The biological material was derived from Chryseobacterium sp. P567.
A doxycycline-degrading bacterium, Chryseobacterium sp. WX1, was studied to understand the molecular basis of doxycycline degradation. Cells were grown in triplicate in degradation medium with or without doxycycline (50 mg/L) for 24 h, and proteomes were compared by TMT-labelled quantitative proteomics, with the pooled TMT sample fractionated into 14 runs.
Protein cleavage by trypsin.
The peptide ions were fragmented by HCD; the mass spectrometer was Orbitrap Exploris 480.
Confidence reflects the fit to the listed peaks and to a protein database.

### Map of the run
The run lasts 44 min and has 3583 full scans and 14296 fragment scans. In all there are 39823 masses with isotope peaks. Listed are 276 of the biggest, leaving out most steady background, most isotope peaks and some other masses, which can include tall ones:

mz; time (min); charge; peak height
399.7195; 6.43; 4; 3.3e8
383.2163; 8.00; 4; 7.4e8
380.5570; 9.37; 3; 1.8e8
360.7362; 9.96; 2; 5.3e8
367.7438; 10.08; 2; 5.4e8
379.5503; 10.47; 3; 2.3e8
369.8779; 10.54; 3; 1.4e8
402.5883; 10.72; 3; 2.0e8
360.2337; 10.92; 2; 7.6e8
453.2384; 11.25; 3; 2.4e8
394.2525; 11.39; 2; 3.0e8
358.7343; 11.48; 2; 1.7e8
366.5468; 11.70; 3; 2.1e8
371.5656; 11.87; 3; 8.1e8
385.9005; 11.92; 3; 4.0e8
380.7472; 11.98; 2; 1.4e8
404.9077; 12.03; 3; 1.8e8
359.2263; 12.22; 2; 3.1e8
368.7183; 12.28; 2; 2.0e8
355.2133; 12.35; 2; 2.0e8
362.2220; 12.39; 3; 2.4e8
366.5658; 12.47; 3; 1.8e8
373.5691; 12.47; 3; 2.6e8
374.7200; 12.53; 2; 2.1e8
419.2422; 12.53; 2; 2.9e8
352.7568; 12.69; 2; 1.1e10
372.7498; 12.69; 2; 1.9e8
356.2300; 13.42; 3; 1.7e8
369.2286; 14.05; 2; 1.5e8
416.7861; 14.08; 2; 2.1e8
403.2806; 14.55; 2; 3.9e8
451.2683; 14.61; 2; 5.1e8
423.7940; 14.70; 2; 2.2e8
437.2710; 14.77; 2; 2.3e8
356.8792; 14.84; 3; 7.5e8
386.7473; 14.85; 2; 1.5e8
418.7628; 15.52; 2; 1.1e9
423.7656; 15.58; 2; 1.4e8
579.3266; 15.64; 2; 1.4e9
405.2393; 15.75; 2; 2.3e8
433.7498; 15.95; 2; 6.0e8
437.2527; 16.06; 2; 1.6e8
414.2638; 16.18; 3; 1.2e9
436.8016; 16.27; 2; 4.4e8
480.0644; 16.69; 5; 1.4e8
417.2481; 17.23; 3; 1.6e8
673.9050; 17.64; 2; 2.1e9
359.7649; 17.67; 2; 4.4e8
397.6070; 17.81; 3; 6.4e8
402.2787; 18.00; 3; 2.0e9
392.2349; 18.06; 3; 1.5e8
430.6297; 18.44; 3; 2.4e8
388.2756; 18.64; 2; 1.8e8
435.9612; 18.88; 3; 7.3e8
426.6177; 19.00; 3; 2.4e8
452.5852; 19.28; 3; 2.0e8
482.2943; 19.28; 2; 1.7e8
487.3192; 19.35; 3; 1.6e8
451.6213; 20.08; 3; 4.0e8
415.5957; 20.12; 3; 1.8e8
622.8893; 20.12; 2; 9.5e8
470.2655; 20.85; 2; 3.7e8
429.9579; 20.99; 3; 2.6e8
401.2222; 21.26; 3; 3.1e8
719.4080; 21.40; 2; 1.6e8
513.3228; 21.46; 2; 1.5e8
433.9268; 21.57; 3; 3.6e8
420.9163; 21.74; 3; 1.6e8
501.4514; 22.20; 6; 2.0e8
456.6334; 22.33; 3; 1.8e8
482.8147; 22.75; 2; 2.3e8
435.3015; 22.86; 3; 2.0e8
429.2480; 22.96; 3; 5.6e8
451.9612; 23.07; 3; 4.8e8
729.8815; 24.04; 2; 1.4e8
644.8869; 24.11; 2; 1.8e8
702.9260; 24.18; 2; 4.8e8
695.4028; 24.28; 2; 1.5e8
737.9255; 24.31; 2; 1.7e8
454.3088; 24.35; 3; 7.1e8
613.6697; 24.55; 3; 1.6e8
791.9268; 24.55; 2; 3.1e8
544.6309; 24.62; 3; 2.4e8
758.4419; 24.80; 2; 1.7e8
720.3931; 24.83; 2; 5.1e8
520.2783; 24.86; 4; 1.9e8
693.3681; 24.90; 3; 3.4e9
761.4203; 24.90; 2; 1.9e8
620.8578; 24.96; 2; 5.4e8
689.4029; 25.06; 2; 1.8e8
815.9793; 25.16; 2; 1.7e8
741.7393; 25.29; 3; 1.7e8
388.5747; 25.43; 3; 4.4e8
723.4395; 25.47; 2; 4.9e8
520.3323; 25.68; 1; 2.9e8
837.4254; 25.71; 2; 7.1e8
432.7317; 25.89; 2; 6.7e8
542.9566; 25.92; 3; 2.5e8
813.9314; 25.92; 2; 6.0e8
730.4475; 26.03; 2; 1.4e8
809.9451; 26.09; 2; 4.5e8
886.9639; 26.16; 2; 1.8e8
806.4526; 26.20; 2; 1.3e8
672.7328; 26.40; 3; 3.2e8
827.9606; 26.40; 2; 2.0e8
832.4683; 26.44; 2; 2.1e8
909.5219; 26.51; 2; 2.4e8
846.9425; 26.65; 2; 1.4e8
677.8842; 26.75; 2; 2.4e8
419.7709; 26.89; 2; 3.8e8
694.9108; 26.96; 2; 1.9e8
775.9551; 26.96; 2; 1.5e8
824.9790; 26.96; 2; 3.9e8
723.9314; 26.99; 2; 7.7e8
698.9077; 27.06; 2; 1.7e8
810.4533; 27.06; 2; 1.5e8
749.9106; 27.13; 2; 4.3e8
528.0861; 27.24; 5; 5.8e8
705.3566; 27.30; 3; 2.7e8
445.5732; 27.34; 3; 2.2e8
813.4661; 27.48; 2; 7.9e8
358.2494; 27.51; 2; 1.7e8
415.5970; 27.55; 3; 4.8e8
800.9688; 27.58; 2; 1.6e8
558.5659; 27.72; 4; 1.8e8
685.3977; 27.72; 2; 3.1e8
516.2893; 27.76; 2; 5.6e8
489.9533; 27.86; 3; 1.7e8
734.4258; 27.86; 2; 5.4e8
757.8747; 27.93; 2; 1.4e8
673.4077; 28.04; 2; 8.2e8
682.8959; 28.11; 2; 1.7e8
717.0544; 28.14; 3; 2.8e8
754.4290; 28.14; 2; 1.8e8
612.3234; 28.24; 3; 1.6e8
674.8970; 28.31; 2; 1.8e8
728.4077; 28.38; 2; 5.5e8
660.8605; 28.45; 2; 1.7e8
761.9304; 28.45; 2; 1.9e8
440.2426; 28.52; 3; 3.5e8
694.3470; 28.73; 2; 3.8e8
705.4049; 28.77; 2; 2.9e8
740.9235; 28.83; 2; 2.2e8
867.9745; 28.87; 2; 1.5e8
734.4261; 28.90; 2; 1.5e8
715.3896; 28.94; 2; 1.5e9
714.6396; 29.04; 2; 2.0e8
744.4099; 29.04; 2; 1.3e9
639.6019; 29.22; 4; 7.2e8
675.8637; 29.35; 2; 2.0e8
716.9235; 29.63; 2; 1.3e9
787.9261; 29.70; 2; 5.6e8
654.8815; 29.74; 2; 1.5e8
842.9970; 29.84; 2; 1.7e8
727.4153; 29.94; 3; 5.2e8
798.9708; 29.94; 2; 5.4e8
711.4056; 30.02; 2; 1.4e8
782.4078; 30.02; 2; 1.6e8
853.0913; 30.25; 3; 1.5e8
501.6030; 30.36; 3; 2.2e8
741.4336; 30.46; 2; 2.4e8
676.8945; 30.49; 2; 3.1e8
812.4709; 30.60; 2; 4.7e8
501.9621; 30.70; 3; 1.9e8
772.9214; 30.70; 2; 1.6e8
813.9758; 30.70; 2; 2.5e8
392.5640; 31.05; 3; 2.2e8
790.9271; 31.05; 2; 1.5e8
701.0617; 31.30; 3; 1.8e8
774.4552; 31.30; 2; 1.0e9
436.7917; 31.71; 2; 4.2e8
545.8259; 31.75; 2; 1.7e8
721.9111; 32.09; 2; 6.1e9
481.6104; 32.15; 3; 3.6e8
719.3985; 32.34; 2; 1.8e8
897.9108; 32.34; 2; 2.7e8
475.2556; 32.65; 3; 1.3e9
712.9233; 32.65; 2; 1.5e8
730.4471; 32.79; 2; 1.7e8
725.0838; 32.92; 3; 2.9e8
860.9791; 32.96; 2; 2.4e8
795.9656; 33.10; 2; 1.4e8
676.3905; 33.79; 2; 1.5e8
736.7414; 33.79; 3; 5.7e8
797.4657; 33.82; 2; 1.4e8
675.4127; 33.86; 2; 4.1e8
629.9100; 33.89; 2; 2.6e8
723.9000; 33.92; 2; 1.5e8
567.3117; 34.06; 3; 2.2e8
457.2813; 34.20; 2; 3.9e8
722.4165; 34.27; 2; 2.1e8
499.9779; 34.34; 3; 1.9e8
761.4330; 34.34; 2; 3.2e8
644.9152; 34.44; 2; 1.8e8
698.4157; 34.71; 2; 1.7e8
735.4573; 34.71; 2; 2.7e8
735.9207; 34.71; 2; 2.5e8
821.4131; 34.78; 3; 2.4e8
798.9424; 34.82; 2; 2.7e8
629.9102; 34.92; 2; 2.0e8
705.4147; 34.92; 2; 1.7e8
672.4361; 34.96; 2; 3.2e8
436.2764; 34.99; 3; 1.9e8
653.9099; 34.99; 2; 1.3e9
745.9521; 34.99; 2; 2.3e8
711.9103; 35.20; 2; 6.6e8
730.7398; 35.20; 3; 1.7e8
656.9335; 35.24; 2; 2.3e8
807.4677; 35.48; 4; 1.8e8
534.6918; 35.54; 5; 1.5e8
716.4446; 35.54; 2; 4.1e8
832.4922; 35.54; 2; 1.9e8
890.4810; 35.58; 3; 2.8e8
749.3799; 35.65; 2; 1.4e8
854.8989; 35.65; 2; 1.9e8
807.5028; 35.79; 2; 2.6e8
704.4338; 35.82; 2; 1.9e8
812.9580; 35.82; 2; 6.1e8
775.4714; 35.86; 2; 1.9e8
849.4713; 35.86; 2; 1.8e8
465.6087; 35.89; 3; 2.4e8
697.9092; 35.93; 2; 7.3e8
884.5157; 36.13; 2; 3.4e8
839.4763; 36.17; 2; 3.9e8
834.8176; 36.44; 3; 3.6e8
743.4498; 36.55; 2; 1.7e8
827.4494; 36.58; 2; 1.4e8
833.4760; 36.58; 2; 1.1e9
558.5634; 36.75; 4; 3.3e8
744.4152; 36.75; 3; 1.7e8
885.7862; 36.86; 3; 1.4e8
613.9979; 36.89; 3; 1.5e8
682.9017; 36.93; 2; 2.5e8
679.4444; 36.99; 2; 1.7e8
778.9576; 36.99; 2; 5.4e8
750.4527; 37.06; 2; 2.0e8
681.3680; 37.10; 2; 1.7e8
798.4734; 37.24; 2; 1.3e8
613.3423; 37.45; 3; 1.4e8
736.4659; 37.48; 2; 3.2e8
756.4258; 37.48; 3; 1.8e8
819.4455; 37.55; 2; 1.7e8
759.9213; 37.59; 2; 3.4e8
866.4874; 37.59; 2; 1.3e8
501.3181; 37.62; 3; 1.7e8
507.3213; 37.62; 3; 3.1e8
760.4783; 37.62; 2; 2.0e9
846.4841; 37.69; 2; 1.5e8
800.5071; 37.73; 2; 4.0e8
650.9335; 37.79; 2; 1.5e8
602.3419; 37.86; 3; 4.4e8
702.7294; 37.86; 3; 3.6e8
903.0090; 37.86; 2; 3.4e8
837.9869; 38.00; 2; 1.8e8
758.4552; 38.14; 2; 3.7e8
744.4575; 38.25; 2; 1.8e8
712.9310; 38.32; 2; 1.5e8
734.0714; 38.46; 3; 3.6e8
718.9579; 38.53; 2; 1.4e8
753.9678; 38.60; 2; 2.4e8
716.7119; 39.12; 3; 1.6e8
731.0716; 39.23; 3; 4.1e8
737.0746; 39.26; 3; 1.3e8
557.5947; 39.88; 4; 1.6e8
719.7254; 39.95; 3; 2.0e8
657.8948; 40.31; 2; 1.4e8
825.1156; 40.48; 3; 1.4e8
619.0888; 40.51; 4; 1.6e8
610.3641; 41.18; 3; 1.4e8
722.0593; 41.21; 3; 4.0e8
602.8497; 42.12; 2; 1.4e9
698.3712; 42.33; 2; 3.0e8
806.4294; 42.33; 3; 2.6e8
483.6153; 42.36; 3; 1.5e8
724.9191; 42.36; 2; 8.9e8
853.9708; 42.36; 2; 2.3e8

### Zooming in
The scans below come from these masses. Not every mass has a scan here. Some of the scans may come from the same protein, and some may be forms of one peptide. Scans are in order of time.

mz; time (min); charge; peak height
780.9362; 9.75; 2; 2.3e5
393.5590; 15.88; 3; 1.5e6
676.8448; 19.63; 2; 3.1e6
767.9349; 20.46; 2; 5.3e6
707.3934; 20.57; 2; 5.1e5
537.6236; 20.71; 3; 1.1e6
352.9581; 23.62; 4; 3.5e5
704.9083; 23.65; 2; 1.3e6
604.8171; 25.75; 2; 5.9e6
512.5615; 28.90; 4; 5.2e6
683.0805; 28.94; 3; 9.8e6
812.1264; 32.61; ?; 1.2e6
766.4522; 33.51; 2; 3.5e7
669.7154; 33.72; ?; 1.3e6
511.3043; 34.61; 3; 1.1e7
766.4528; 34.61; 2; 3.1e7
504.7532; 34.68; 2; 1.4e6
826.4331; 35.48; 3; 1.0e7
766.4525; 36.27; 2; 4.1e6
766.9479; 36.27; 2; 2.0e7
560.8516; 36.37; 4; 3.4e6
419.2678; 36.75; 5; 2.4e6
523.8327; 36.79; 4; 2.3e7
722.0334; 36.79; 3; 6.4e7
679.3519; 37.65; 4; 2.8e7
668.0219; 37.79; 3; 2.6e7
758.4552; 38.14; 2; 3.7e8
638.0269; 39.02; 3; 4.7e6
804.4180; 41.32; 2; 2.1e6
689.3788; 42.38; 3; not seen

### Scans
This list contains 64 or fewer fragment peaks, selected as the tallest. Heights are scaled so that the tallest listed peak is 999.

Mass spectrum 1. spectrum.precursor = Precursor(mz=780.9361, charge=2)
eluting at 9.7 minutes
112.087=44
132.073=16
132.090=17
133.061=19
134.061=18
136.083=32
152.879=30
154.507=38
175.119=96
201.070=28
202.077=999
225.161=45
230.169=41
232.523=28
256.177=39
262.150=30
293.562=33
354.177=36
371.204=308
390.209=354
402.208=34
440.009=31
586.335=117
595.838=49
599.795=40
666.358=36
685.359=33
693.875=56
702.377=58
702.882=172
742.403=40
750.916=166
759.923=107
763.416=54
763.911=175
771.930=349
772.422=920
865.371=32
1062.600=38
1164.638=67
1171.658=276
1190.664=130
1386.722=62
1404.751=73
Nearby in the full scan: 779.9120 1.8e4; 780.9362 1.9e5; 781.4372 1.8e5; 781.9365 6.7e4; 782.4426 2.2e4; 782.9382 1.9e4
Candidate sequences:
  RVDQLK[TMT6plex]SDQSR (prob. 0.99)
Protein: Keratin, type II cytoskeletal 1 (KRT1, P04264, Homo sapiens) (or a close relative), a common contaminant
Annotation: 175.119 y1 | 262.150 y2 | 390.209 y3 | 1062.600 y7 | 1190.664 y8 | 595.838 y8(2+) | 1404.751 y10 | 702.882 y10(2+) | 256.177 b2 | 371.204 b3 | 1171.658 b8 | 586.335 b8(2+) | 693.875 b10(2+) | 354.177 b3-NH3 | 685.359 b10-NH3(2+) | 771.930 prec-H2O(2+) | 772.422 prec-NH3(2+) | 112.087 imm(R-NH3) | 230.169 whole tag

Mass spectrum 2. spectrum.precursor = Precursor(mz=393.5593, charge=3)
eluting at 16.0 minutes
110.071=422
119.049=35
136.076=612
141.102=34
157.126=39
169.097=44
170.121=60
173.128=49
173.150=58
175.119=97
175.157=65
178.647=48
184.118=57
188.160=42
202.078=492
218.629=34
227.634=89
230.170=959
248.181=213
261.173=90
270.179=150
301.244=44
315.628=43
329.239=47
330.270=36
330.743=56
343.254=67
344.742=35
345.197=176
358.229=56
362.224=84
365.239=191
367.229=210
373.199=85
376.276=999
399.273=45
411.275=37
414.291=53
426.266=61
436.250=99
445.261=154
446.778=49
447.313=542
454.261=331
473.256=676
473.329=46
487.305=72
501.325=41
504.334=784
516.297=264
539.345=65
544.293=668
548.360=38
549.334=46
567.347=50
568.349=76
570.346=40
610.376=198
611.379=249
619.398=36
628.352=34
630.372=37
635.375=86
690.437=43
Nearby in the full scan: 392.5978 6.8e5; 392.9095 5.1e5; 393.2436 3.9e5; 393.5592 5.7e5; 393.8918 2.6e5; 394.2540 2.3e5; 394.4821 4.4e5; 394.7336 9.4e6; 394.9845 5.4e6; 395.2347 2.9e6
Candidate sequences:
  [TMT6plex]-DQAMGAK[TMT6plex] (prob. 0.98)
Protein: S9 family peptidase (EU348_07810, A0A411DLB3, Chryseobacterium indologenes)
Annotation: 376.276 y1 | 447.313 y2 | 504.334 y3 | 635.375 y4 | 345.197 b1 | 473.256 b2 | 544.293 b3 | 487.305 y3-NH3 | 445.261 a2 | 516.297 a3 | 230.170 whole tag

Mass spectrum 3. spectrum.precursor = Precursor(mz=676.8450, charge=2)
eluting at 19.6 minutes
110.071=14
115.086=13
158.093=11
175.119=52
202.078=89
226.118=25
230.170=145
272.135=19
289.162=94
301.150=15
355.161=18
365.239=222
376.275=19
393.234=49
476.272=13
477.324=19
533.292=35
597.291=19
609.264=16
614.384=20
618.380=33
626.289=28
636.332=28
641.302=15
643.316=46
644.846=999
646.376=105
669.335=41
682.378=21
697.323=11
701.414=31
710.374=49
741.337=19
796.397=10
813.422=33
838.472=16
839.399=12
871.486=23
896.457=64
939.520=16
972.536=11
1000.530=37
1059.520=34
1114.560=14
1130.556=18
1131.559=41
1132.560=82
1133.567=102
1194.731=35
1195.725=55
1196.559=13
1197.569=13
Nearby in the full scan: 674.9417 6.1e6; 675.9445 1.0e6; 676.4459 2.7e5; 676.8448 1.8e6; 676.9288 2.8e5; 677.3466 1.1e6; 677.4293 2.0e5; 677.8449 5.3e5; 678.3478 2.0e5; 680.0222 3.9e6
Candidate sequences:
  [TMT6plex]-YM[Oxidation]GLPQENR (prob. 0.99)
Protein: S9 family peptidase (EU348_07810, A0A411DLB3, Chryseobacterium indologenes)
Annotation: 175.119 y1 | 289.162 y2 | 643.316 y5 | 813.422 y7 | 393.234 b1 | 597.291 b3 | 710.374 b4 | 158.093 y1-NH3 | 272.135 y2-NH3 | 626.289 y5-NH3 | 796.397 y7-NH3 | 896.457 y8-CH4SO | 476.272 b2-CH4SO | 533.292 b3-CH4SO | 646.376 b4-CH4SO | 871.486 b6-CH4SO | 1000.530 b7-CH4SO | 365.239 a1 | 682.378 a4 | 644.846 prec-CH4SO(2+) | 355.161 internal PQE | 230.170 whole tag

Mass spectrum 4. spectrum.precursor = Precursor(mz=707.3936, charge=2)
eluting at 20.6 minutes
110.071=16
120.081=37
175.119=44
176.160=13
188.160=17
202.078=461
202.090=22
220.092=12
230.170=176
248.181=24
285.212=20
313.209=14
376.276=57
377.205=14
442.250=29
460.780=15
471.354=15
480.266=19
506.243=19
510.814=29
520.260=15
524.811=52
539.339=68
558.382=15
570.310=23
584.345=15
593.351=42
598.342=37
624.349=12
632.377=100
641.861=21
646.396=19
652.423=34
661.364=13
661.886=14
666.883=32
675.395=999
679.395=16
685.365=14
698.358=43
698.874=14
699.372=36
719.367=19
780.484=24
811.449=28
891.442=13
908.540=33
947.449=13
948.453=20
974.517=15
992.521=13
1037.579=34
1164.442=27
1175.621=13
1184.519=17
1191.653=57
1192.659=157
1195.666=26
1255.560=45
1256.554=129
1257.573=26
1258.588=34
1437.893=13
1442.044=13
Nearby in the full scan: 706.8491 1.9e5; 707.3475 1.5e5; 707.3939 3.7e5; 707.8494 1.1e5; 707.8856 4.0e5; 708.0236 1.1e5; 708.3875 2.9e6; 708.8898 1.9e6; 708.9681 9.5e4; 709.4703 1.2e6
Candidate sequences:
  [TMT6plex]-M[Oxidation]EQQIYK[TMT6plex] (prob. 0.90)
Protein: Oxidoreductase (AOB46_11095, A0A0N0ZUK2, Chryseobacterium indologenes)
Annotation: 376.276 y1 | 539.339 y2 | 652.423 y3 | 780.484 y4 | 908.540 y5 | 1037.579 y6 | 377.205 b1 | 506.243 b2 | 442.250 b2-CH4SO | 570.310 b3-CH4SO | 811.449 b5-CH4SO | 974.517 b6-CH4SO | 675.395 prec-CH4SO(2+) | 698.874 prec-NH3(2+) | 230.170 whole tag

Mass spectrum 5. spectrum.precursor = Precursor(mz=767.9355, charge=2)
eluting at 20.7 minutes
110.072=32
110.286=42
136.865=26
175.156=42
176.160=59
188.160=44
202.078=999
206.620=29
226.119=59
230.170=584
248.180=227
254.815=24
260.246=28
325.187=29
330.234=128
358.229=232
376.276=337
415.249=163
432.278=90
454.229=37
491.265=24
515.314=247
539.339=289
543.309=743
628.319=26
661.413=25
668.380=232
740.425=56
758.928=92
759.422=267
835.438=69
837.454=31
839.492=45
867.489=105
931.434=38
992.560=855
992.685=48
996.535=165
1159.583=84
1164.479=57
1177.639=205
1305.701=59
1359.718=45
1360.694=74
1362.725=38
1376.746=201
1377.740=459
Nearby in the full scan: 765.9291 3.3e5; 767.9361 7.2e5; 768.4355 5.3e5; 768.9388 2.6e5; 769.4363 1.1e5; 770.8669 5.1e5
Candidate sequences:
  [TMT6plex]-QGQPQVEYK[TMT6plex] (prob. 0.99)
Protein: Elongation factor G (fusA, A0A411DNN3, Chryseobacterium indologenes)
Annotation: 376.276 y1 | 539.339 y2 | 668.380 y3 | 992.560 y6 | 1177.639 y8 | 358.229 b1 | 415.249 b2 | 543.309 b3 | 867.489 b6 | 996.535 b7 | 330.234 a1 | 515.314 a3 | 839.492 a6 | 758.928 prec-H2O(2+) | 759.422 prec-NH3(2+) | 226.119 internal QP | 325.187 internal PQV | 454.229 internal PQVE | 230.170 whole tag

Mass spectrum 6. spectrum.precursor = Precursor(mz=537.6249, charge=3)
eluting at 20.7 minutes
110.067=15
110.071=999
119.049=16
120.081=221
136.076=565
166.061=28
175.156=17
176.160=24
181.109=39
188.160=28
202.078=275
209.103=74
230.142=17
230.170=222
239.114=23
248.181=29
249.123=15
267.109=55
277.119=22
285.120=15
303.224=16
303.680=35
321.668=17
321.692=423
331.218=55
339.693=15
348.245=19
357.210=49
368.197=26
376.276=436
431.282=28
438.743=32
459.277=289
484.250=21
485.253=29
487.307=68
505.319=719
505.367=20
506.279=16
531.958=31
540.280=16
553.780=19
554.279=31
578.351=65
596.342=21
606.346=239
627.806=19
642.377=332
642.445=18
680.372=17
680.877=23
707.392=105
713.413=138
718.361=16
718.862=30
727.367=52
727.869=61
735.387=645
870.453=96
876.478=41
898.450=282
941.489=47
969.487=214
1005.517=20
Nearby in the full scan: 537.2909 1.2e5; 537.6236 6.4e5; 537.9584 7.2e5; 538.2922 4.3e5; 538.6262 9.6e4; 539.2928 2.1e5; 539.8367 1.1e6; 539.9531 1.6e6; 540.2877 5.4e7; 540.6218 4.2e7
Candidate sequences:
  [TMT6plex]-TQFEYAHEK[TMT6plex] (prob. 0.99)
Protein: YD repeat-containing protein (EU348_04545, A0A411DJE5, Chryseobacterium indologenes)
Annotation: 376.276 y1 | 505.319 y2 | 642.377 y3 | 321.692 y3(2+) | 713.413 y4 | 357.210 y4(2+) | 876.478 y5 | 438.743 y5(2+) | 1005.517 y6 | 331.218 b1 | 459.277 b2 | 606.346 b3 | 735.387 b4 | 898.450 b5 | 969.487 b6 | 553.780 b7(2+) | 487.307 y2-H2O | 718.361 b4-NH3 | 303.224 a1 | 431.282 a2 | 578.351 a3 | 707.392 a4 | 870.453 a5 | 941.489 a6 | 181.109 internal AH-CO | 209.103 internal AH | 239.114 internal HE-CO | 249.123 internal FE-CO | 267.109 internal HE | 277.119 internal FE | 110.071 imm(H) | 120.081 imm(F) | 136.076 imm(Y) | 230.170 whole tag

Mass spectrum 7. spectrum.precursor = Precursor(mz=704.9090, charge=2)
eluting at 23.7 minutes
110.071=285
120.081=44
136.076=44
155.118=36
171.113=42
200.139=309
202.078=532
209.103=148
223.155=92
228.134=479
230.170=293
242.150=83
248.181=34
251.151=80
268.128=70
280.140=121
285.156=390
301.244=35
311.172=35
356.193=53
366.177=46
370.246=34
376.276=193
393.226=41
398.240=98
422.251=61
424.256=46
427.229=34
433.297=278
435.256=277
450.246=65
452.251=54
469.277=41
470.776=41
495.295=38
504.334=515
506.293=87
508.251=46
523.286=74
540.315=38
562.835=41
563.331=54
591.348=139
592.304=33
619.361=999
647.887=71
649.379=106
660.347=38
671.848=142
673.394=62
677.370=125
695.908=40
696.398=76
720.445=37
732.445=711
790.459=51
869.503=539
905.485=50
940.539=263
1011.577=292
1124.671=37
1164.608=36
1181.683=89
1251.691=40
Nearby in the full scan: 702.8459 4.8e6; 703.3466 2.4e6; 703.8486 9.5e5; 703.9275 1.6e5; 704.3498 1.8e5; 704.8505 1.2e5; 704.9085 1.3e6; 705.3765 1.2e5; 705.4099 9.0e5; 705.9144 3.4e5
Candidate sequences:
  NIGIAAHIDAGK[TMT6plex] (prob. 0.99)
Protein: Elongation factor G (fusA, A0A411DNN3, Chryseobacterium indologenes)
Annotation: 376.276 y1 | 433.297 y2 | 504.334 y3 | 619.361 y4 | 732.445 y5 | 869.503 y6 | 435.256 y6(2+) | 940.539 y7 | 470.776 y7(2+) | 1011.577 y8 | 506.293 y8(2+) | 1124.671 y9 | 562.835 y9(2+) | 1181.683 y10 | 591.348 y10(2+) | 647.887 y11(2+) | 228.134 b2 | 285.156 b3 | 398.240 b4 | 469.277 b5 | 540.315 b6 | 677.370 b7 | 790.459 b8 | 905.485 b9 | 268.128 b3-NH3 | 452.251 b5-NH3 | 523.286 b6-NH3 | 660.347 b7-NH3 | 200.139 a2 | 370.246 a4 | 649.379 a7 | 695.908 prec-H2O(2+) | 696.398 prec-NH3(2+) | 171.113 internal IG | 209.103 internal AH | 223.155 internal HI-CO | 242.150 internal GIA | 251.151 internal HI | 280.140 internal AAH | 366.177 internal HID | 393.226 internal IAAH | 110.071 imm(H) | 230.170 whole tag

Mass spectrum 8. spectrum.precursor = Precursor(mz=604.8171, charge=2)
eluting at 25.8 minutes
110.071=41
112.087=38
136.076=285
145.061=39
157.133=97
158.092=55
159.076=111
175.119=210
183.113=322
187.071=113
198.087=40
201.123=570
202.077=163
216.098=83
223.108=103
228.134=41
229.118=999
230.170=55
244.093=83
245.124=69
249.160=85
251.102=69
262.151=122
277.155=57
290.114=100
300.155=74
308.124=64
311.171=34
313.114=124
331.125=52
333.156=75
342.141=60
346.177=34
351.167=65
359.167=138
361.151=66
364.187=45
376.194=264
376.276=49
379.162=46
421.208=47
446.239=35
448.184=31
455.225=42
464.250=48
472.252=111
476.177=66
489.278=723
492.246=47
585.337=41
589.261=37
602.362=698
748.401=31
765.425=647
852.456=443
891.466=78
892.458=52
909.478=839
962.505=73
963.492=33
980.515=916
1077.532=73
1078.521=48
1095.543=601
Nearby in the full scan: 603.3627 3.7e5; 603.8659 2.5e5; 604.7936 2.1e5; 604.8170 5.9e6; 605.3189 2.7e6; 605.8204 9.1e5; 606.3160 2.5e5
Candidate sequences:
  LDAGSYILNSR (prob. 0.99)
Protein: Elongation factor G (fusA, A0A411DNN3, Chryseobacterium indologenes)
Annotation: 175.119 y1 | 262.151 y2 | 376.194 y3 | 489.278 y4 | 602.362 y5 | 765.425 y6 | 852.456 y7 | 909.478 y8 | 980.515 y9 | 1095.543 y10 | 229.118 b2 | 300.155 b3 | 158.092 y1-NH3 | 245.124 y2-NH3 | 359.167 y3-NH3 | 472.252 y4-NH3 | 585.337 y5-NH3 | 748.401 y6-NH3 | 891.466 y8-H2O | 892.458 y8-NH3 | 446.239 y8-H2O(2+) | 962.505 y9-H2O | 963.492 y9-NH3 | 1077.532 y10-H2O | 1078.521 y10-NH3 | 589.261 b6-H2O | 201.123 a2 | 145.061 internal GS | 159.076 internal DA-CO | 187.071 internal DA | 198.087 internal AGS-H2O | 216.098 internal AGS | 223.108 internal SY-CO | 228.134 internal LN | 244.093 internal DAG | 249.160 internal YI-CO | 251.102 internal SY | 277.155 internal YI | 290.114 internal GSY-H2O | 308.124 internal GSY | 331.125 internal DAGS | 346.177 internal SYI-H2O | 364.187 internal SYI | 379.162 internal AGSY | 421.208 internal GSYI | 112.087 imm(R-NH3) | 136.076 imm(Y)

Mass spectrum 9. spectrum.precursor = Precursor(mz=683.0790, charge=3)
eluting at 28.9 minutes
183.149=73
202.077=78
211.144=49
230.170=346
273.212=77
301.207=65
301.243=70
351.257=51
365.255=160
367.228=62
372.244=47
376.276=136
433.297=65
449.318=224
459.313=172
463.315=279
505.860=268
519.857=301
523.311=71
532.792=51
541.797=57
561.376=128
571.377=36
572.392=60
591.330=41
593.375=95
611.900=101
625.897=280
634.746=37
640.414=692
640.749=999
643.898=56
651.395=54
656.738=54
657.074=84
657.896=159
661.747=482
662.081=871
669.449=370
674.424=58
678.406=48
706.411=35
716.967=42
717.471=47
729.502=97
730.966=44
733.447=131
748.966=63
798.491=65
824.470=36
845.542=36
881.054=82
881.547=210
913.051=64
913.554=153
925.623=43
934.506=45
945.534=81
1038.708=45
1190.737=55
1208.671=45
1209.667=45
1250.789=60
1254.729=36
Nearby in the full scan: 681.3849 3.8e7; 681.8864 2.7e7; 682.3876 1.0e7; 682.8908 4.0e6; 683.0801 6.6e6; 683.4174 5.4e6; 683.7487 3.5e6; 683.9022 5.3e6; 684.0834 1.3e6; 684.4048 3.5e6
Candidate sequences:
  [TMT6plex]-AAK[TMT6plex]PVIM[Oxidation]EPIM[Oxidation]K[TMT6plex] (prob. 0.99)
Protein: Elongation factor G (fusA, A0A411DNN3, Chryseobacterium indologenes)
Annotation: 376.276 y1 | 523.311 y2 | 733.447 y4 | 367.228 y4(2+) | 301.207 b1 | 372.244 b2 | 729.502 b3 | 365.255 b3(2+) | 925.623 b5 | 463.315 b5(2+) | 1038.708 b6 | 519.857 b6(2+) | 593.375 b7(2+) | 657.896 b8(2+) | 459.313 y2-CH4SO | 669.449 y4-CH4SO | 798.491 y5-CH4SO | 1254.729 y9-CH4SO | 1250.789 b8-CH4SO | 273.212 a1 | 661.747 prec-CH4SO(3+) | 230.170 whole tag | 662.081 prec-CH4SO(3+) M+1

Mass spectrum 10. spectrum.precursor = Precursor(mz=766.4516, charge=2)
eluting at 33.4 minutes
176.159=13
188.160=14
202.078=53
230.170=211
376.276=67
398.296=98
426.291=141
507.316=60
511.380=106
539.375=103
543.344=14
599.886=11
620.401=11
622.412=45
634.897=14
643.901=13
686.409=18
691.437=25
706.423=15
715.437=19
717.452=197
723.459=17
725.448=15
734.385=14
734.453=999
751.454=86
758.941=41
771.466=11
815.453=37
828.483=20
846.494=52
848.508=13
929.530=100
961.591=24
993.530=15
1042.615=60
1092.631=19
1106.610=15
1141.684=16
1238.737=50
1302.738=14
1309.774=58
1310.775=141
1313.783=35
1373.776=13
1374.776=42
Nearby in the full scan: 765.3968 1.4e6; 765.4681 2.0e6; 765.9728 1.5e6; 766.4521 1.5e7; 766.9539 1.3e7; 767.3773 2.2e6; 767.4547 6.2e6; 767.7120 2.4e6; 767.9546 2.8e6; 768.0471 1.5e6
Candidate sequences:
  [TMT6plex]-PVIM[Oxidation]EPIMK[TMT6plex] (prob. 0.99)
Protein: Elongation factor G (fusA, A0A411DNN3, Chryseobacterium indologenes)
Annotation: 376.276 y1 | 507.316 y2 | 620.401 y3 | 717.452 y4 | 846.494 y5 | 993.530 y6 | 1106.610 y7 | 426.291 b2 | 539.375 b3 | 686.409 b4 | 815.453 b5 | 828.483 y5-H2O | 929.530 y6-CH4SO | 1042.615 y7-CH4SO | 1141.684 y8-CH4SO | 622.412 b4-CH4SO | 751.454 b5-CH4SO | 848.508 b6-CH4SO | 961.591 b7-CH4SO | 1092.631 b8-CH4SO | 398.296 a2 | 511.380 a3 | 734.453 prec-CH4SO(2+) | 230.170 whole tag

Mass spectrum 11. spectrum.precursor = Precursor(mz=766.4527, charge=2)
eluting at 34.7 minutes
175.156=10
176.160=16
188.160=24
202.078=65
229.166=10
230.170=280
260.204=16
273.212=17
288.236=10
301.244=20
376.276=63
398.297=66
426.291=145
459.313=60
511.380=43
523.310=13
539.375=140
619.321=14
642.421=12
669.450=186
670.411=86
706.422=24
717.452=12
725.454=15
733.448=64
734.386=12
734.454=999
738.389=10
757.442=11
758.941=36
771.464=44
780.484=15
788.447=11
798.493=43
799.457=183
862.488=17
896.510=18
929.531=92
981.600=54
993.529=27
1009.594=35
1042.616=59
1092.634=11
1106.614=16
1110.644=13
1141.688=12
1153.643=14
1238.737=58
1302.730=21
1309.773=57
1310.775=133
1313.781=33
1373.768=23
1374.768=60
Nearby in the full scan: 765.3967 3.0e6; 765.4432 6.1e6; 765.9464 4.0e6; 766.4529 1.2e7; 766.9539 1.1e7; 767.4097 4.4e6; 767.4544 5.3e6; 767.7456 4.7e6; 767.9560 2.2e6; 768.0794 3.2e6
The same precursor as scan 10. A modification may sit on another residue here, which would move the fragments between the two sites. The peaks in common include that scan's b2, b3, y1, y6 and y7.
Candidate sequences:
  [TMT6plex]-PVIMEPIM[Oxidation]K[TMT6plex] (prob. 0.99)
Protein: Elongation factor G (fusA, A0A411DNN3, Chryseobacterium indologenes)
Annotation: 376.276 y1 | 523.310 y2 | 733.448 y4 | 862.488 y5 | 993.529 y6 | 1106.614 y7 | 426.291 b2 | 539.375 b3 | 670.411 b4 | 799.457 b5 | 896.510 b6 | 1009.594 b7 | 459.313 y2-CH4SO | 669.450 y4-CH4SO | 798.493 y5-CH4SO | 929.531 y6-CH4SO | 1042.616 y7-CH4SO | 1141.688 y8-CH4SO | 1092.634 b8-CH4SO | 398.297 a2 | 511.380 a3 | 642.421 a4 | 771.464 a5 | 981.600 a7 | 734.454 prec-CH4SO(2+) | 757.442 prec-H2O(2+) | 230.170 whole tag

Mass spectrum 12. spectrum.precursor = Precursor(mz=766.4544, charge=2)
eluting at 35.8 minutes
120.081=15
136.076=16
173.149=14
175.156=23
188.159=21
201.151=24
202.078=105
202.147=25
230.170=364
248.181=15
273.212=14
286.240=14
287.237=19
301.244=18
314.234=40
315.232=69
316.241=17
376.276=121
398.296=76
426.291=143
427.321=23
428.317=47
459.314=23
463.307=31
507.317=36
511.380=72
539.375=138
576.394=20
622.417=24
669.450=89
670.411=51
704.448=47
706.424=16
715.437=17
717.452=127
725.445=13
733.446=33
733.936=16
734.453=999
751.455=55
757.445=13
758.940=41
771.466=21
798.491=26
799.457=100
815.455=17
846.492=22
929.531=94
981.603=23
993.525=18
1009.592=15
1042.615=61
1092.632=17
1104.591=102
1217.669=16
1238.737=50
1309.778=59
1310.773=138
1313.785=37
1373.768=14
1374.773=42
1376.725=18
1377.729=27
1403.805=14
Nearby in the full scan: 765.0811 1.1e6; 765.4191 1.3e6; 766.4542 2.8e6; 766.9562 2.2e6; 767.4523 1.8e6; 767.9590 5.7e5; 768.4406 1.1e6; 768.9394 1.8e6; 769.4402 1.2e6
The same precursor as scan 11. Recurring here: scan 11's b2, b3, b4, b5, b7, y1, y4 and y6.
Candidate sequences:
  [TMT6plex]-PVIMEPIM[Oxidation]K[TMT6plex] (prob. 0.70)
  [TMT6plex]-PVIM[Oxidation]EPIMK[TMT6plex] (prob. 0.30)
Protein: Elongation factor G (fusA, A0A411DNN3, Chryseobacterium indologenes)
Annotation for the first candidate: 376.276 y1 | 733.446 y4 | 993.525 y6 | 426.291 b2 | 539.375 b3 | 670.411 b4 | 799.457 b5 | 1009.592 b7 | 459.314 y2-CH4SO | 669.450 y4-CH4SO | 715.437 y4-H2O | 798.491 y5-CH4SO | 929.531 y6-CH4SO | 1042.615 y7-CH4SO | 1092.632 b8-CH4SO | 398.296 a2 | 511.380 a3 | 771.466 a5 | 981.603 a7 | 734.453 prec-CH4SO(2+) | 757.445 prec-H2O(2+) | 230.170 whole tag

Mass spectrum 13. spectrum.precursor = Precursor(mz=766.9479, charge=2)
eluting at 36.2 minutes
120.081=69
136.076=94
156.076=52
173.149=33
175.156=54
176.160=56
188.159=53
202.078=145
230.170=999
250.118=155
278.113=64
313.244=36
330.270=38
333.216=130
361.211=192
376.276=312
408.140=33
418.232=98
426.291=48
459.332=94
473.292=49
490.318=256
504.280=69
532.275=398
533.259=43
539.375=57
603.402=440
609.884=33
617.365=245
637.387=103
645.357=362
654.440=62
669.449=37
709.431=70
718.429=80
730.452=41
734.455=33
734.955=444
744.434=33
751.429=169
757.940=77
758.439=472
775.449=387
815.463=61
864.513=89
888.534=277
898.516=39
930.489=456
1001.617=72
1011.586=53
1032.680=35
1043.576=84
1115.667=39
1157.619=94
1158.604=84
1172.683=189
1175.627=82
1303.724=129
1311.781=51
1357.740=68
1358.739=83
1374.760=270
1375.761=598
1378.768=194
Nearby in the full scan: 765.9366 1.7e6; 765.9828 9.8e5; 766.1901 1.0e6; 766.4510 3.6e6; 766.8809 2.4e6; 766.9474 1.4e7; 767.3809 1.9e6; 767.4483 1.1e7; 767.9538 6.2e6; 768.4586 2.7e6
Candidate sequences:
  [TMT6plex]-MGNIIGDLNK[TMT6plex] (prob. 0.99)
Protein: Elongation factor G (fusA, A0A411DNN3, Chryseobacterium indologenes)
Annotation: 376.276 y1 | 490.318 y2 | 603.402 y3 | 718.429 y4 | 775.449 y5 | 888.534 y6 | 1001.617 y7 | 1115.667 y8 | 1172.683 y9 | 361.211 b1 | 418.232 b2 | 532.275 b3 | 645.357 b4 | 758.439 b5 | 815.463 b6 | 930.489 b7 | 1043.576 b8 | 1157.619 b9 | 473.292 y2-NH3 | 333.216 a1 | 504.280 a3 | 617.365 a4 | 730.452 a5 | 757.940 prec-H2O(2+) | 230.170 whole tag

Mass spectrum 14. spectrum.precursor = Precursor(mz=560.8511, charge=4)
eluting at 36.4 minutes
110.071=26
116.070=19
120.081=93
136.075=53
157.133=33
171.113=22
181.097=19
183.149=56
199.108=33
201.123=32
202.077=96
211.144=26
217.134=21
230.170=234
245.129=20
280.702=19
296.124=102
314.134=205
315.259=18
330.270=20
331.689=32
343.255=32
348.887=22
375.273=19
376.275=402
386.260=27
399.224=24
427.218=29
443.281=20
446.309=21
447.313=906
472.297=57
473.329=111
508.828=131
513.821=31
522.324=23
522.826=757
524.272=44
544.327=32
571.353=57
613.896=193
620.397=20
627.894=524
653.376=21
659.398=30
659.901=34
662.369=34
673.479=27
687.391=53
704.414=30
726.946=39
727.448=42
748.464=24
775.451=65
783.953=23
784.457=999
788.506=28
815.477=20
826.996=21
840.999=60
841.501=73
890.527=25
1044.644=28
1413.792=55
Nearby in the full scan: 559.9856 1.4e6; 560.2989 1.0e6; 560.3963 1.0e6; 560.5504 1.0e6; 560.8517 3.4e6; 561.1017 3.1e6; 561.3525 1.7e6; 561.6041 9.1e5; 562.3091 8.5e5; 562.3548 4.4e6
Candidate sequences:
  [TMT6plex]-LESQK[TMT6plex]PLPTDILAK[TMT6plex] (prob. 0.99)
Protein: Semialdehyde dehydrogenase (EU348_11340, A0A411DMZ3, Chryseobacterium indologenes)
Annotation: 376.275 y1 | 447.313 y2 | 280.702 y3(2+) | 673.479 y4 | 788.506 y5 | 343.255 b1 | 472.297 b2 | 687.391 b4 | 1044.644 b5 | 522.826 b5(2+) | 571.353 b6(2+) | 627.894 b7(2+) | 726.946 b9(2+) | 784.457 b10(2+) | 840.999 b11(2+) | 513.821 b5-H2O(2+) | 775.451 b10-H2O(2+) | 315.259 a1 | 171.113 internal PT-CO | 181.097 internal PT-H2O | 183.149 internal PL-CO | 199.108 internal PT | 211.144 internal PL | 296.124 internal PTD-H2O | 314.134 internal PTD | 427.218 internal LPTD | 524.272 internal PLPTD | 230.170 whole tag | 727.448 b9(2+) M+1 | 841.501 b11(2+) M+1

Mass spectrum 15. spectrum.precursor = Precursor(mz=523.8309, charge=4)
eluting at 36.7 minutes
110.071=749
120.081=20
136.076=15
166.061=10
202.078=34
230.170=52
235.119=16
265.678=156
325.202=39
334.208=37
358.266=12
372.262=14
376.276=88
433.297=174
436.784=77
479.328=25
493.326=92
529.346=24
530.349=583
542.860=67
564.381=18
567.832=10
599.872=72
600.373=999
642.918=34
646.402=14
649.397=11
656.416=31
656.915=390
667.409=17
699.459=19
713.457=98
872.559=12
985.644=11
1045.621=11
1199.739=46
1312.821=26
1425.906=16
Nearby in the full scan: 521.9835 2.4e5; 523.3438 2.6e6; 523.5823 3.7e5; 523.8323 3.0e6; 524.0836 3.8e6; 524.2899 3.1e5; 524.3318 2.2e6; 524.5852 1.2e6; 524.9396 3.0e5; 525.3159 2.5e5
Candidate sequences:
  [TMT6plex]-K[TMT6plex]GVEIVDLLHPGK[TMT6plex] (prob. 0.99)
Protein: S9 family peptidase (EU348_07810, A0A411DLB3, Chryseobacterium indologenes)
Annotation: 376.276 y1 | 433.297 y2 | 530.349 y3 | 265.678 y3(2+) | 667.409 y4 | 334.208 y4(2+) | 372.262 b3(2+) | 872.559 b4 | 436.784 b4(2+) | 985.644 b5 | 493.326 b5(2+) | 542.860 b6(2+) | 1199.739 b7 | 600.373 b7(2+) | 1312.821 b8 | 656.915 b8(2+) | 1425.906 b9 | 713.457 b9(2+) | 358.266 y1-H2O | 649.397 y4-H2O | 235.119 internal HP | 110.071 imm(H) | 230.170 whole tag

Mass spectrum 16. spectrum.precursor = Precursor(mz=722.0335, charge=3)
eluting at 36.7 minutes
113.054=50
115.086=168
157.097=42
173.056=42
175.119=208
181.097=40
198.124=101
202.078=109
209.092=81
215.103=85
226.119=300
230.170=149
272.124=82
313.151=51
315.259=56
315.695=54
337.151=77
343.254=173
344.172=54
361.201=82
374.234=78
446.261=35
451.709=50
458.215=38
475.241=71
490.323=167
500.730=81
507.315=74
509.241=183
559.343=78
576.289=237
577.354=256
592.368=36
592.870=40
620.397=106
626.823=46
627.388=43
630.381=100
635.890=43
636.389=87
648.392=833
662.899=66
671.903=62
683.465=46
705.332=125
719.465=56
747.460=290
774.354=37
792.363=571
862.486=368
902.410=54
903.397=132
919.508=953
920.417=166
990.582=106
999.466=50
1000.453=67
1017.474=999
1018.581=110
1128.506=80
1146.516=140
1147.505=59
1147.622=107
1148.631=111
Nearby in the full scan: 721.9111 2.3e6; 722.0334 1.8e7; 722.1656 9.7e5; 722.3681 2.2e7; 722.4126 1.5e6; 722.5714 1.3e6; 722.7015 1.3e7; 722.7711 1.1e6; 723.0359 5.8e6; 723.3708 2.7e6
Candidate sequences:
  [TMT6plex]-LFSAVDGVEPQSETNWR (prob. 0.99)
Protein: Elongation factor G (fusA, A0A411DNN3, Chryseobacterium indologenes)
Annotation: 175.119 y1 | 361.201 y2 | 475.241 y3 | 576.289 y4 | 705.332 y5 | 792.363 y6 | 920.417 y7 | 1017.474 y8 | 509.241 y8(2+) | 1146.516 y9 | 343.254 b1 | 490.323 b2 | 577.354 b3 | 648.392 b4 | 747.460 b5 | 862.486 b6 | 919.508 b7 | 1018.581 b8 | 1147.622 b9 | 344.172 y2-NH3 | 458.215 y3-NH3 | 774.354 y6-H2O | 902.410 y7-H2O | 903.397 y7-NH3 | 451.709 y7-H2O(2+) | 999.466 y8-H2O | 1000.453 y8-NH3 | 500.730 y8-NH3(2+) | 1128.506 y9-H2O | 559.343 b3-H2O | 630.381 b4-H2O | 315.259 a1 | 620.397 a4 | 719.465 a5 | 990.582 a8 | 157.097 internal GV | 173.056 internal DG | 198.124 internal PQ-CO | 215.103 internal VD | 226.119 internal PQ | 272.124 internal VDG | 313.151 internal PQS | 230.170 whole tag | 1148.631 b9 M+1

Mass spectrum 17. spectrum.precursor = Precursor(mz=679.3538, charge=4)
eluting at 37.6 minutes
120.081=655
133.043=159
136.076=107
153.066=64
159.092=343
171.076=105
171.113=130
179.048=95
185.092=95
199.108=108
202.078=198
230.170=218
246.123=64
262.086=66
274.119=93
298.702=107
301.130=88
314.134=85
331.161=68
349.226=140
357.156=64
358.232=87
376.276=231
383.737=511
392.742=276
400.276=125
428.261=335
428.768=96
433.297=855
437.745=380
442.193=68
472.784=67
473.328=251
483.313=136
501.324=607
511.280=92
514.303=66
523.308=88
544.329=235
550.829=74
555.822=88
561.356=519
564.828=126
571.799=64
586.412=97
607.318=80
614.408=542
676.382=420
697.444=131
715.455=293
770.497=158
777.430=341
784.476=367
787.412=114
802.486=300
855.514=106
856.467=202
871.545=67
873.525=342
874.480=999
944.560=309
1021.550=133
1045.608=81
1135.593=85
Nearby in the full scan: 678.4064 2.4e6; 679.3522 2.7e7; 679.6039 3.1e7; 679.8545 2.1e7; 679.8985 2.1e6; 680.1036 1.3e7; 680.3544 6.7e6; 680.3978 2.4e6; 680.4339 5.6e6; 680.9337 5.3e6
Candidate sequences:
  [TMT6plex]-GITITSAATTC[Carbamidomethyl]SWNFPTDQGK[TMT6plex] (prob. 0.99)
Protein: Elongation factor G (fusA, A0A411DNN3, Chryseobacterium indologenes)
Annotation: 376.276 y1 | 433.297 y2 | 561.356 y3 | 676.382 y4 | 777.430 y5 | 874.480 y6 | 437.745 y6(2+) | 1021.550 y7 | 511.280 y7(2+) | 1135.593 y8 | 400.276 b2 | 501.324 b3 | 614.408 b4 | 715.455 b5 | 802.486 b6 | 873.525 b7 | 944.560 b8 | 1045.608 b9 | 544.329 y3-NH3 | 856.467 y6-H2O | 483.313 b3-H2O | 697.444 b5-H2O | 784.476 b6-H2O | 855.514 b7-H2O | 473.328 a3 | 586.412 a4 | 171.113 internal PT-CO | 199.108 internal PT | 246.123 internal SW-CO | 262.086 internal TC[Carbamidomethyl] | 274.119 internal SW | 301.130 internal WN | 314.134 internal PTD | 331.161 internal TSAA | 442.193 internal PTDQ | 120.081 imm(F) | 133.043 imm(C(cam)) | 159.092 imm(W) | 230.170 whole tag

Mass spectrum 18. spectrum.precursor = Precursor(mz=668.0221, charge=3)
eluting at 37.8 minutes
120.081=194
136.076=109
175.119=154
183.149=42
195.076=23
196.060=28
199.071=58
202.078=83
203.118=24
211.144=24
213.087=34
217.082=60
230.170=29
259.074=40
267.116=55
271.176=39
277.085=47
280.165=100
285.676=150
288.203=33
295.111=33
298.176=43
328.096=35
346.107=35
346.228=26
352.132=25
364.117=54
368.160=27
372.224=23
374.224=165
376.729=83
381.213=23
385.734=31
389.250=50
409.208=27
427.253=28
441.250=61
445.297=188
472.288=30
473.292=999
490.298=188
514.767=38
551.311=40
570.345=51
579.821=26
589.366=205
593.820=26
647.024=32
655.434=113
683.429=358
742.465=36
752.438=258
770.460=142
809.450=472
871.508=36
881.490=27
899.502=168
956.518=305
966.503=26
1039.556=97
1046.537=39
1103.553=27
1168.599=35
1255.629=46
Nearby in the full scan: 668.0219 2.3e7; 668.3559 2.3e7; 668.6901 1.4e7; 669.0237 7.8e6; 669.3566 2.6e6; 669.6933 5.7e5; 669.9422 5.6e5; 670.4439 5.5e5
Candidate sequences:
  [TMT6plex]-GSVPLSEM[Oxidation]FGYVTTLR (prob. 0.99)
Protein: Elongation factor G (fusA, A0A411DNN3, Chryseobacterium indologenes)
Annotation: 175.119 y1 | 288.203 y2 | 389.250 y3 | 490.298 y4 | 589.366 y5 | 809.450 y7 | 956.518 y8 | 1103.553 y9 | 374.224 b2 | 473.292 b3 | 570.345 b4 | 683.429 b5 | 770.460 b6 | 899.502 b7 | 1046.537 b8 | 271.176 y2-NH3 | 372.224 y3-NH3 | 472.288 y4-H2O | 1039.556 y9-CH4SO | 1168.599 y10-CH4SO | 1255.629 y11-CH4SO | 881.490 b7-H2O | 346.228 a2 | 445.297 a3 | 655.434 a5 | 742.465 a6 | 871.508 a7 | 183.149 internal PL-CO | 199.071 internal SE-H2O | 211.144 internal PL | 217.082 internal SE | 259.074 internal EM[Oxidation]-H2O | 267.116 internal M[Oxidation]F-CO | 277.085 internal EM[Oxidation] | 280.165 internal PLS-H2O | 295.111 internal M[Oxidation]F | 298.176 internal PLS | 346.107 internal SEM[Oxidation]-H2O | 352.132 internal M[Oxidation]FG | 364.117 internal SEM[Oxidation] | 368.160 internal FGY | 120.081 imm(F) | 136.076 imm(Y) | 230.170 whole tag

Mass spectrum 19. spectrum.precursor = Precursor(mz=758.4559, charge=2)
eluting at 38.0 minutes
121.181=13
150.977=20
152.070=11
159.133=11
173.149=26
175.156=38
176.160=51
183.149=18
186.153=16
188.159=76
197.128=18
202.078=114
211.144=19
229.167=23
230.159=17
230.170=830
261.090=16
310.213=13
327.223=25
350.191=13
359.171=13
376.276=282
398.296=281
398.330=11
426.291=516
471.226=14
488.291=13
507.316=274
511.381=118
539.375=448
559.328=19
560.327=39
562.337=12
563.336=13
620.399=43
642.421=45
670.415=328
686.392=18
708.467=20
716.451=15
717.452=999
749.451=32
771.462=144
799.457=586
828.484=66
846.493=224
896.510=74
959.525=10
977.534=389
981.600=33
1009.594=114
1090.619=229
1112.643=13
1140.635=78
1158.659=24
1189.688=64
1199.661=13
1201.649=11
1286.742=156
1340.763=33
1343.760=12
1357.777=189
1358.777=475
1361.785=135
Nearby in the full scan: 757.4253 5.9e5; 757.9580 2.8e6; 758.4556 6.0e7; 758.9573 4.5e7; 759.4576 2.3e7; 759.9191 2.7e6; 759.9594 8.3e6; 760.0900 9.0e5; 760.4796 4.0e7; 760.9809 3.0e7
Relative to scan 10, the neutral mass is about 15.99 Da lighter. Shared peaks include that scan's b2, b3, y1, y2, y3, y4 and y5. Shifted by that mass: scan 10's b4 to 670.415, b5 to 799.457, y6 to 977.534, y7 to 1090.619.
Candidate sequences:
  [TMT6plex]-PVIMEPIMK[TMT6plex] (prob. 0.99)
Protein: Elongation factor G (fusA, A0A411DNN3, Chryseobacterium indologenes)
Annotation: 376.276 y1 | 507.316 y2 | 620.399 y3 | 717.452 y4 | 846.493 y5 | 977.534 y6 | 1090.619 y7 | 1189.688 y8 | 327.223 b1 | 426.291 b2 | 539.375 b3 | 670.415 b4 | 799.457 b5 | 896.510 b6 | 1009.594 b7 | 1140.635 b8 | 828.484 y5-H2O | 959.525 y6-H2O | 398.296 a2 | 511.381 a3 | 642.421 a4 | 771.462 a5 | 981.600 a7 | 1112.643 a8 | 749.451 prec-H2O(2+) | 183.149 internal PI-CO | 211.144 internal PI | 261.090 internal ME | 471.226 internal IMEP | 230.170 whole tag

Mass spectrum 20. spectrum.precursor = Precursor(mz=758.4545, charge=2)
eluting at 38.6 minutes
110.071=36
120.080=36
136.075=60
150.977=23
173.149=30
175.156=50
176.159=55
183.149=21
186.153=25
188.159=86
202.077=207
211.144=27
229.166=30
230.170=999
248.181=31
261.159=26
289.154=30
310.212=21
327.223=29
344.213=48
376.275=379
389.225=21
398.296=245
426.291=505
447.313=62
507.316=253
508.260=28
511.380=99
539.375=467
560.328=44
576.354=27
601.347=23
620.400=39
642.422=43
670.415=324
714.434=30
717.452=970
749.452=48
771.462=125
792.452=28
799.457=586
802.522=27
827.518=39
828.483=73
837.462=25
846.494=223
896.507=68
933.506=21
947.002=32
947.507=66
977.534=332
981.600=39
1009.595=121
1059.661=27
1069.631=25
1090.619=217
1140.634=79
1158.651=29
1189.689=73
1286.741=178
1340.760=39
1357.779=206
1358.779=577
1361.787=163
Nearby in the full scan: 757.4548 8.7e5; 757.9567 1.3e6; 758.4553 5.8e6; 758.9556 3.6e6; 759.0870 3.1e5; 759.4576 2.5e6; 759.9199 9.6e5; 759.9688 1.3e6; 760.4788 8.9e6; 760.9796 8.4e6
The same precursor as scan 19. Shared peaks include that scan's y1, y2, y3, y4, y5, y6, y7 and y8.
Candidate sequences:
  [TMT6plex]-PVIMEPIMK[TMT6plex] (prob. 0.99)
Protein: Elongation factor G (fusA, A0A411DNN3, Chryseobacterium indologenes)
Annotation: 376.275 y1 | 507.316 y2 | 620.400 y3 | 717.452 y4 | 846.494 y5 | 977.534 y6 | 1090.619 y7 | 1189.689 y8 | 327.223 b1 | 426.291 b2 | 539.375 b3 | 670.415 b4 | 799.457 b5 | 896.507 b6 | 1009.595 b7 | 1140.634 b8 | 828.483 y5-H2O | 398.296 a2 | 511.380 a3 | 642.422 a4 | 771.462 a5 | 981.600 a7 | 749.452 prec-H2O(2+) | 183.149 internal PI-CO | 211.144 internal PI | 230.170 whole tag

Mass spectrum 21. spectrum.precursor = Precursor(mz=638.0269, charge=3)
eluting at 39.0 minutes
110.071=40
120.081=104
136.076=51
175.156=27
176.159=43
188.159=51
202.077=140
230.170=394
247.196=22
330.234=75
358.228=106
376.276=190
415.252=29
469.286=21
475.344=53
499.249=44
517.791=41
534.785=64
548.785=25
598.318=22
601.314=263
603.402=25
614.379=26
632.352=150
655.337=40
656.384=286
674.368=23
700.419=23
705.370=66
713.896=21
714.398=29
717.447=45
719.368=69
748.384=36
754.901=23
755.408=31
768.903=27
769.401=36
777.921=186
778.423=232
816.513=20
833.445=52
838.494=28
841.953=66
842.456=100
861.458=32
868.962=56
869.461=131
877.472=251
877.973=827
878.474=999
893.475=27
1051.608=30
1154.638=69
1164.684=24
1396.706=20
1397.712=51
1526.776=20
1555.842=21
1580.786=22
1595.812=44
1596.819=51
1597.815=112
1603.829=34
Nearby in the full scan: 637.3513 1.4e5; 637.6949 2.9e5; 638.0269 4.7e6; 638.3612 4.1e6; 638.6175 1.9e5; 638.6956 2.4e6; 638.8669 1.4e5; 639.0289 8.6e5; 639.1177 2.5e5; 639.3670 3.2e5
Candidate sequences: no reliable match

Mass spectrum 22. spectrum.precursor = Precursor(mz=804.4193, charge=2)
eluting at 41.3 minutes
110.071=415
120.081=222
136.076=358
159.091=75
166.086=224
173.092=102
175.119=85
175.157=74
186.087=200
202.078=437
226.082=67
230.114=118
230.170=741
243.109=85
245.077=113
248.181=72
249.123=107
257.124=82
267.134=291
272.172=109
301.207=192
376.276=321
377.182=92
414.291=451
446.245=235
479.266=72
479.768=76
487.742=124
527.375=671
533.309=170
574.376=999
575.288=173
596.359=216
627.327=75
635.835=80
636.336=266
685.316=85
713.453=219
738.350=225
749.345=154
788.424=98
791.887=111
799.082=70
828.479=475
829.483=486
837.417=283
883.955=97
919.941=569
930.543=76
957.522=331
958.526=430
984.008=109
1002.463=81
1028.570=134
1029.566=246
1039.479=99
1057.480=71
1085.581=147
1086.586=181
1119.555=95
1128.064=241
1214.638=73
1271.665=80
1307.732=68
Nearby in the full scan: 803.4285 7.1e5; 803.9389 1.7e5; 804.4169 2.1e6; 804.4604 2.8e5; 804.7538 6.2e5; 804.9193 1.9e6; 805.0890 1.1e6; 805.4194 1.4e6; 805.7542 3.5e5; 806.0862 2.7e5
Candidate sequences:
  [TMT6plex]-AIIWDEAGQGATF (prob. 0.99)
Protein: Elongation factor G (fusA, A0A411DNN3, Chryseobacterium indologenes)
Annotation: 166.086 y1 | 267.134 y2 | 301.207 b1 | 414.291 b2 | 527.375 b3 | 713.453 b4 | 828.479 b5 | 957.522 b6 | 1028.570 b7 | 1085.581 b8 | 249.123 y2-H2O | 377.182 y4-H2O | 230.114 internal GAT | 243.109 internal GQG | 257.124 internal AGQ | 120.081 imm(F) | 159.091 imm(W) | 230.170 whole tag | 829.483 b5 M+1 | 1086.586 b8 M+1

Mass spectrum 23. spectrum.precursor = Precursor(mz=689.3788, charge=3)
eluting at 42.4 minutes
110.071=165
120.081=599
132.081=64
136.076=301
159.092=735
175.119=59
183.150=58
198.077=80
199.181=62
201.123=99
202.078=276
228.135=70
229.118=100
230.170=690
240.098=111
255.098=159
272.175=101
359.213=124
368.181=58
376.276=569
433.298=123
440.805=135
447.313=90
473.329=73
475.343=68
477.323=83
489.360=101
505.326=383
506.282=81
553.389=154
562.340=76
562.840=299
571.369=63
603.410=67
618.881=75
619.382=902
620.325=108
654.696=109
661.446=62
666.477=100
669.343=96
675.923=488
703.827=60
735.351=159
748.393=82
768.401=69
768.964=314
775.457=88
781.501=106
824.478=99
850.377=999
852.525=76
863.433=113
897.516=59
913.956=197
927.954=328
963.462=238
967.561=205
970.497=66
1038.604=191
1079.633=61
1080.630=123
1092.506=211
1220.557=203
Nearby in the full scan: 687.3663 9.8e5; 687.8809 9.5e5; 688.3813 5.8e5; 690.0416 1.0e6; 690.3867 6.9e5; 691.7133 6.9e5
Candidate sequences:
  [TMT6plex]-FADIVFEIGPADEGK[TMT6plex] (prob. 0.30)
  [TMT6plex]-FADIVFELGPADEGK[TMT6plex] (prob. 0.30)
Protein: Elongation factor G (fusA, A0A411DNN3, Chryseobacterium indologenes), if the peptide is right
Annotation for the first candidate: 376.276 y1 | 433.298 y2 | 562.340 y3 | 775.457 b5 | 120.081 imm(F) | 230.170 whole tag

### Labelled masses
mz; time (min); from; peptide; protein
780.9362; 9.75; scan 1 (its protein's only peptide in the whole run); RVDQLK[TMT6plex]SDQSR; KRT1 of Homo sapiens (or a close relative), a contaminant (rests on one peptide)
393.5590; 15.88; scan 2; [TMT6plex]-DQAMGAK[TMT6plex]; S9 family peptidase (A0A411DLB3)
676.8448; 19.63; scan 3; [TMT6plex]-YM[Oxidation]GLPQENR; S9 family peptidase (A0A411DLB3)
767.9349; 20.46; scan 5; [TMT6plex]-QGQPQVEYK[TMT6plex]; fusA
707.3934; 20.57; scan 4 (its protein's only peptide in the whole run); [TMT6plex]-M[Oxidation]EQQIYK[TMT6plex]; Oxidoreductase (A0A0N0ZUK2) (rests on one peptide)
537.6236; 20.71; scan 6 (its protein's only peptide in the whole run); [TMT6plex]-TQFEYAHEK[TMT6plex]; YD repeat-containing protein (A0A411DJE5) (rests on one peptide)
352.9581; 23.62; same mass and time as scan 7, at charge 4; NIGIAAHIDAGK[TMT6plex]; fusA
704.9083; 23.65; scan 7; NIGIAAHIDAGK[TMT6plex]; fusA
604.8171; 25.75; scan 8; LDAGSYILNSR; fusA
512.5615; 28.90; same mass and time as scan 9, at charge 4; [TMT6plex]-AAK[TMT6plex]PVIM[Oxidation]EPIM[Oxidation]K[TMT6plex]; fusA
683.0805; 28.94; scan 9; [TMT6plex]-AAK[TMT6plex]PVIM[Oxidation]EPIM[Oxidation]K[TMT6plex]; fusA
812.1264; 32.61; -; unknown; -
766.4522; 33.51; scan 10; [TMT6plex]-PVIM[Oxidation]EPIMK[TMT6plex]; fusA
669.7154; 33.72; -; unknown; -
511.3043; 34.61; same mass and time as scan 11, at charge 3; [TMT6plex]-PVIMEPIM[Oxidation]K[TMT6plex]; fusA
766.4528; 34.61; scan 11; [TMT6plex]-PVIMEPIM[Oxidation]K[TMT6plex]; fusA
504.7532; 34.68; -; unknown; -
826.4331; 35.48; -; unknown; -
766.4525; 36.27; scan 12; [TMT6plex]-PVIMEPIM[Oxidation]K[TMT6plex] (site uncertain); fusA
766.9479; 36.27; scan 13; [TMT6plex]-MGNIIGDLNK[TMT6plex]; fusA
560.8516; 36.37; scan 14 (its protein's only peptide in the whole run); [TMT6plex]-LESQK[TMT6plex]PLPTDILAK[TMT6plex]; Semialdehyde dehydrogenase (A0A411DMZ3) (rests on one peptide)
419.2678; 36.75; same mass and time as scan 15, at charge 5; [TMT6plex]-K[TMT6plex]GVEIVDLLHPGK[TMT6plex]; S9 family peptidase (A0A411DLB3)
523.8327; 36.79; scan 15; [TMT6plex]-K[TMT6plex]GVEIVDLLHPGK[TMT6plex]; S9 family peptidase (A0A411DLB3)
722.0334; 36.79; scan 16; [TMT6plex]-LFSAVDGVEPQSETNWR; fusA
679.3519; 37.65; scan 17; [TMT6plex]-GITITSAATTC[Carbamidomethyl]SWNFPTDQGK[TMT6plex]; fusA
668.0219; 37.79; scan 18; [TMT6plex]-GSVPLSEM[Oxidation]FGYVTTLR; fusA
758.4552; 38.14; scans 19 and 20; [TMT6plex]-PVIMEPIMK[TMT6plex]; fusA
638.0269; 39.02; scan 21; unknown; -
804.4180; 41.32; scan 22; [TMT6plex]-AIIWDEAGQGATF; fusA
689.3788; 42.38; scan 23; [TMT6plex]-FADIVFEIGPADEGK[TMT6plex] (only a guess); fusA, if the peptide is right

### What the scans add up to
- Scans 2, 3 and 15: 3 peptides of S9 family peptidase (EU348_07810, A0A411DLB3, Chryseobacterium indologenes). These scans cover residues 40-52, 561-567 and 627-635 of its 723 residues.
- Scans 5, 7, 8, 9, 10, 11, 12, 13, 16, 17, 18, 19, 20 and 22: 10 peptides of Elongation factor G (fusA, A0A411DNN3, Chryseobacterium indologenes). These scans cover residues 10-21, 58-78, 116-132, 194-206, 347-357, 487-495, 608-619, 629-638 and 657-672 of its 705 residues. Scan 23 may belong here too.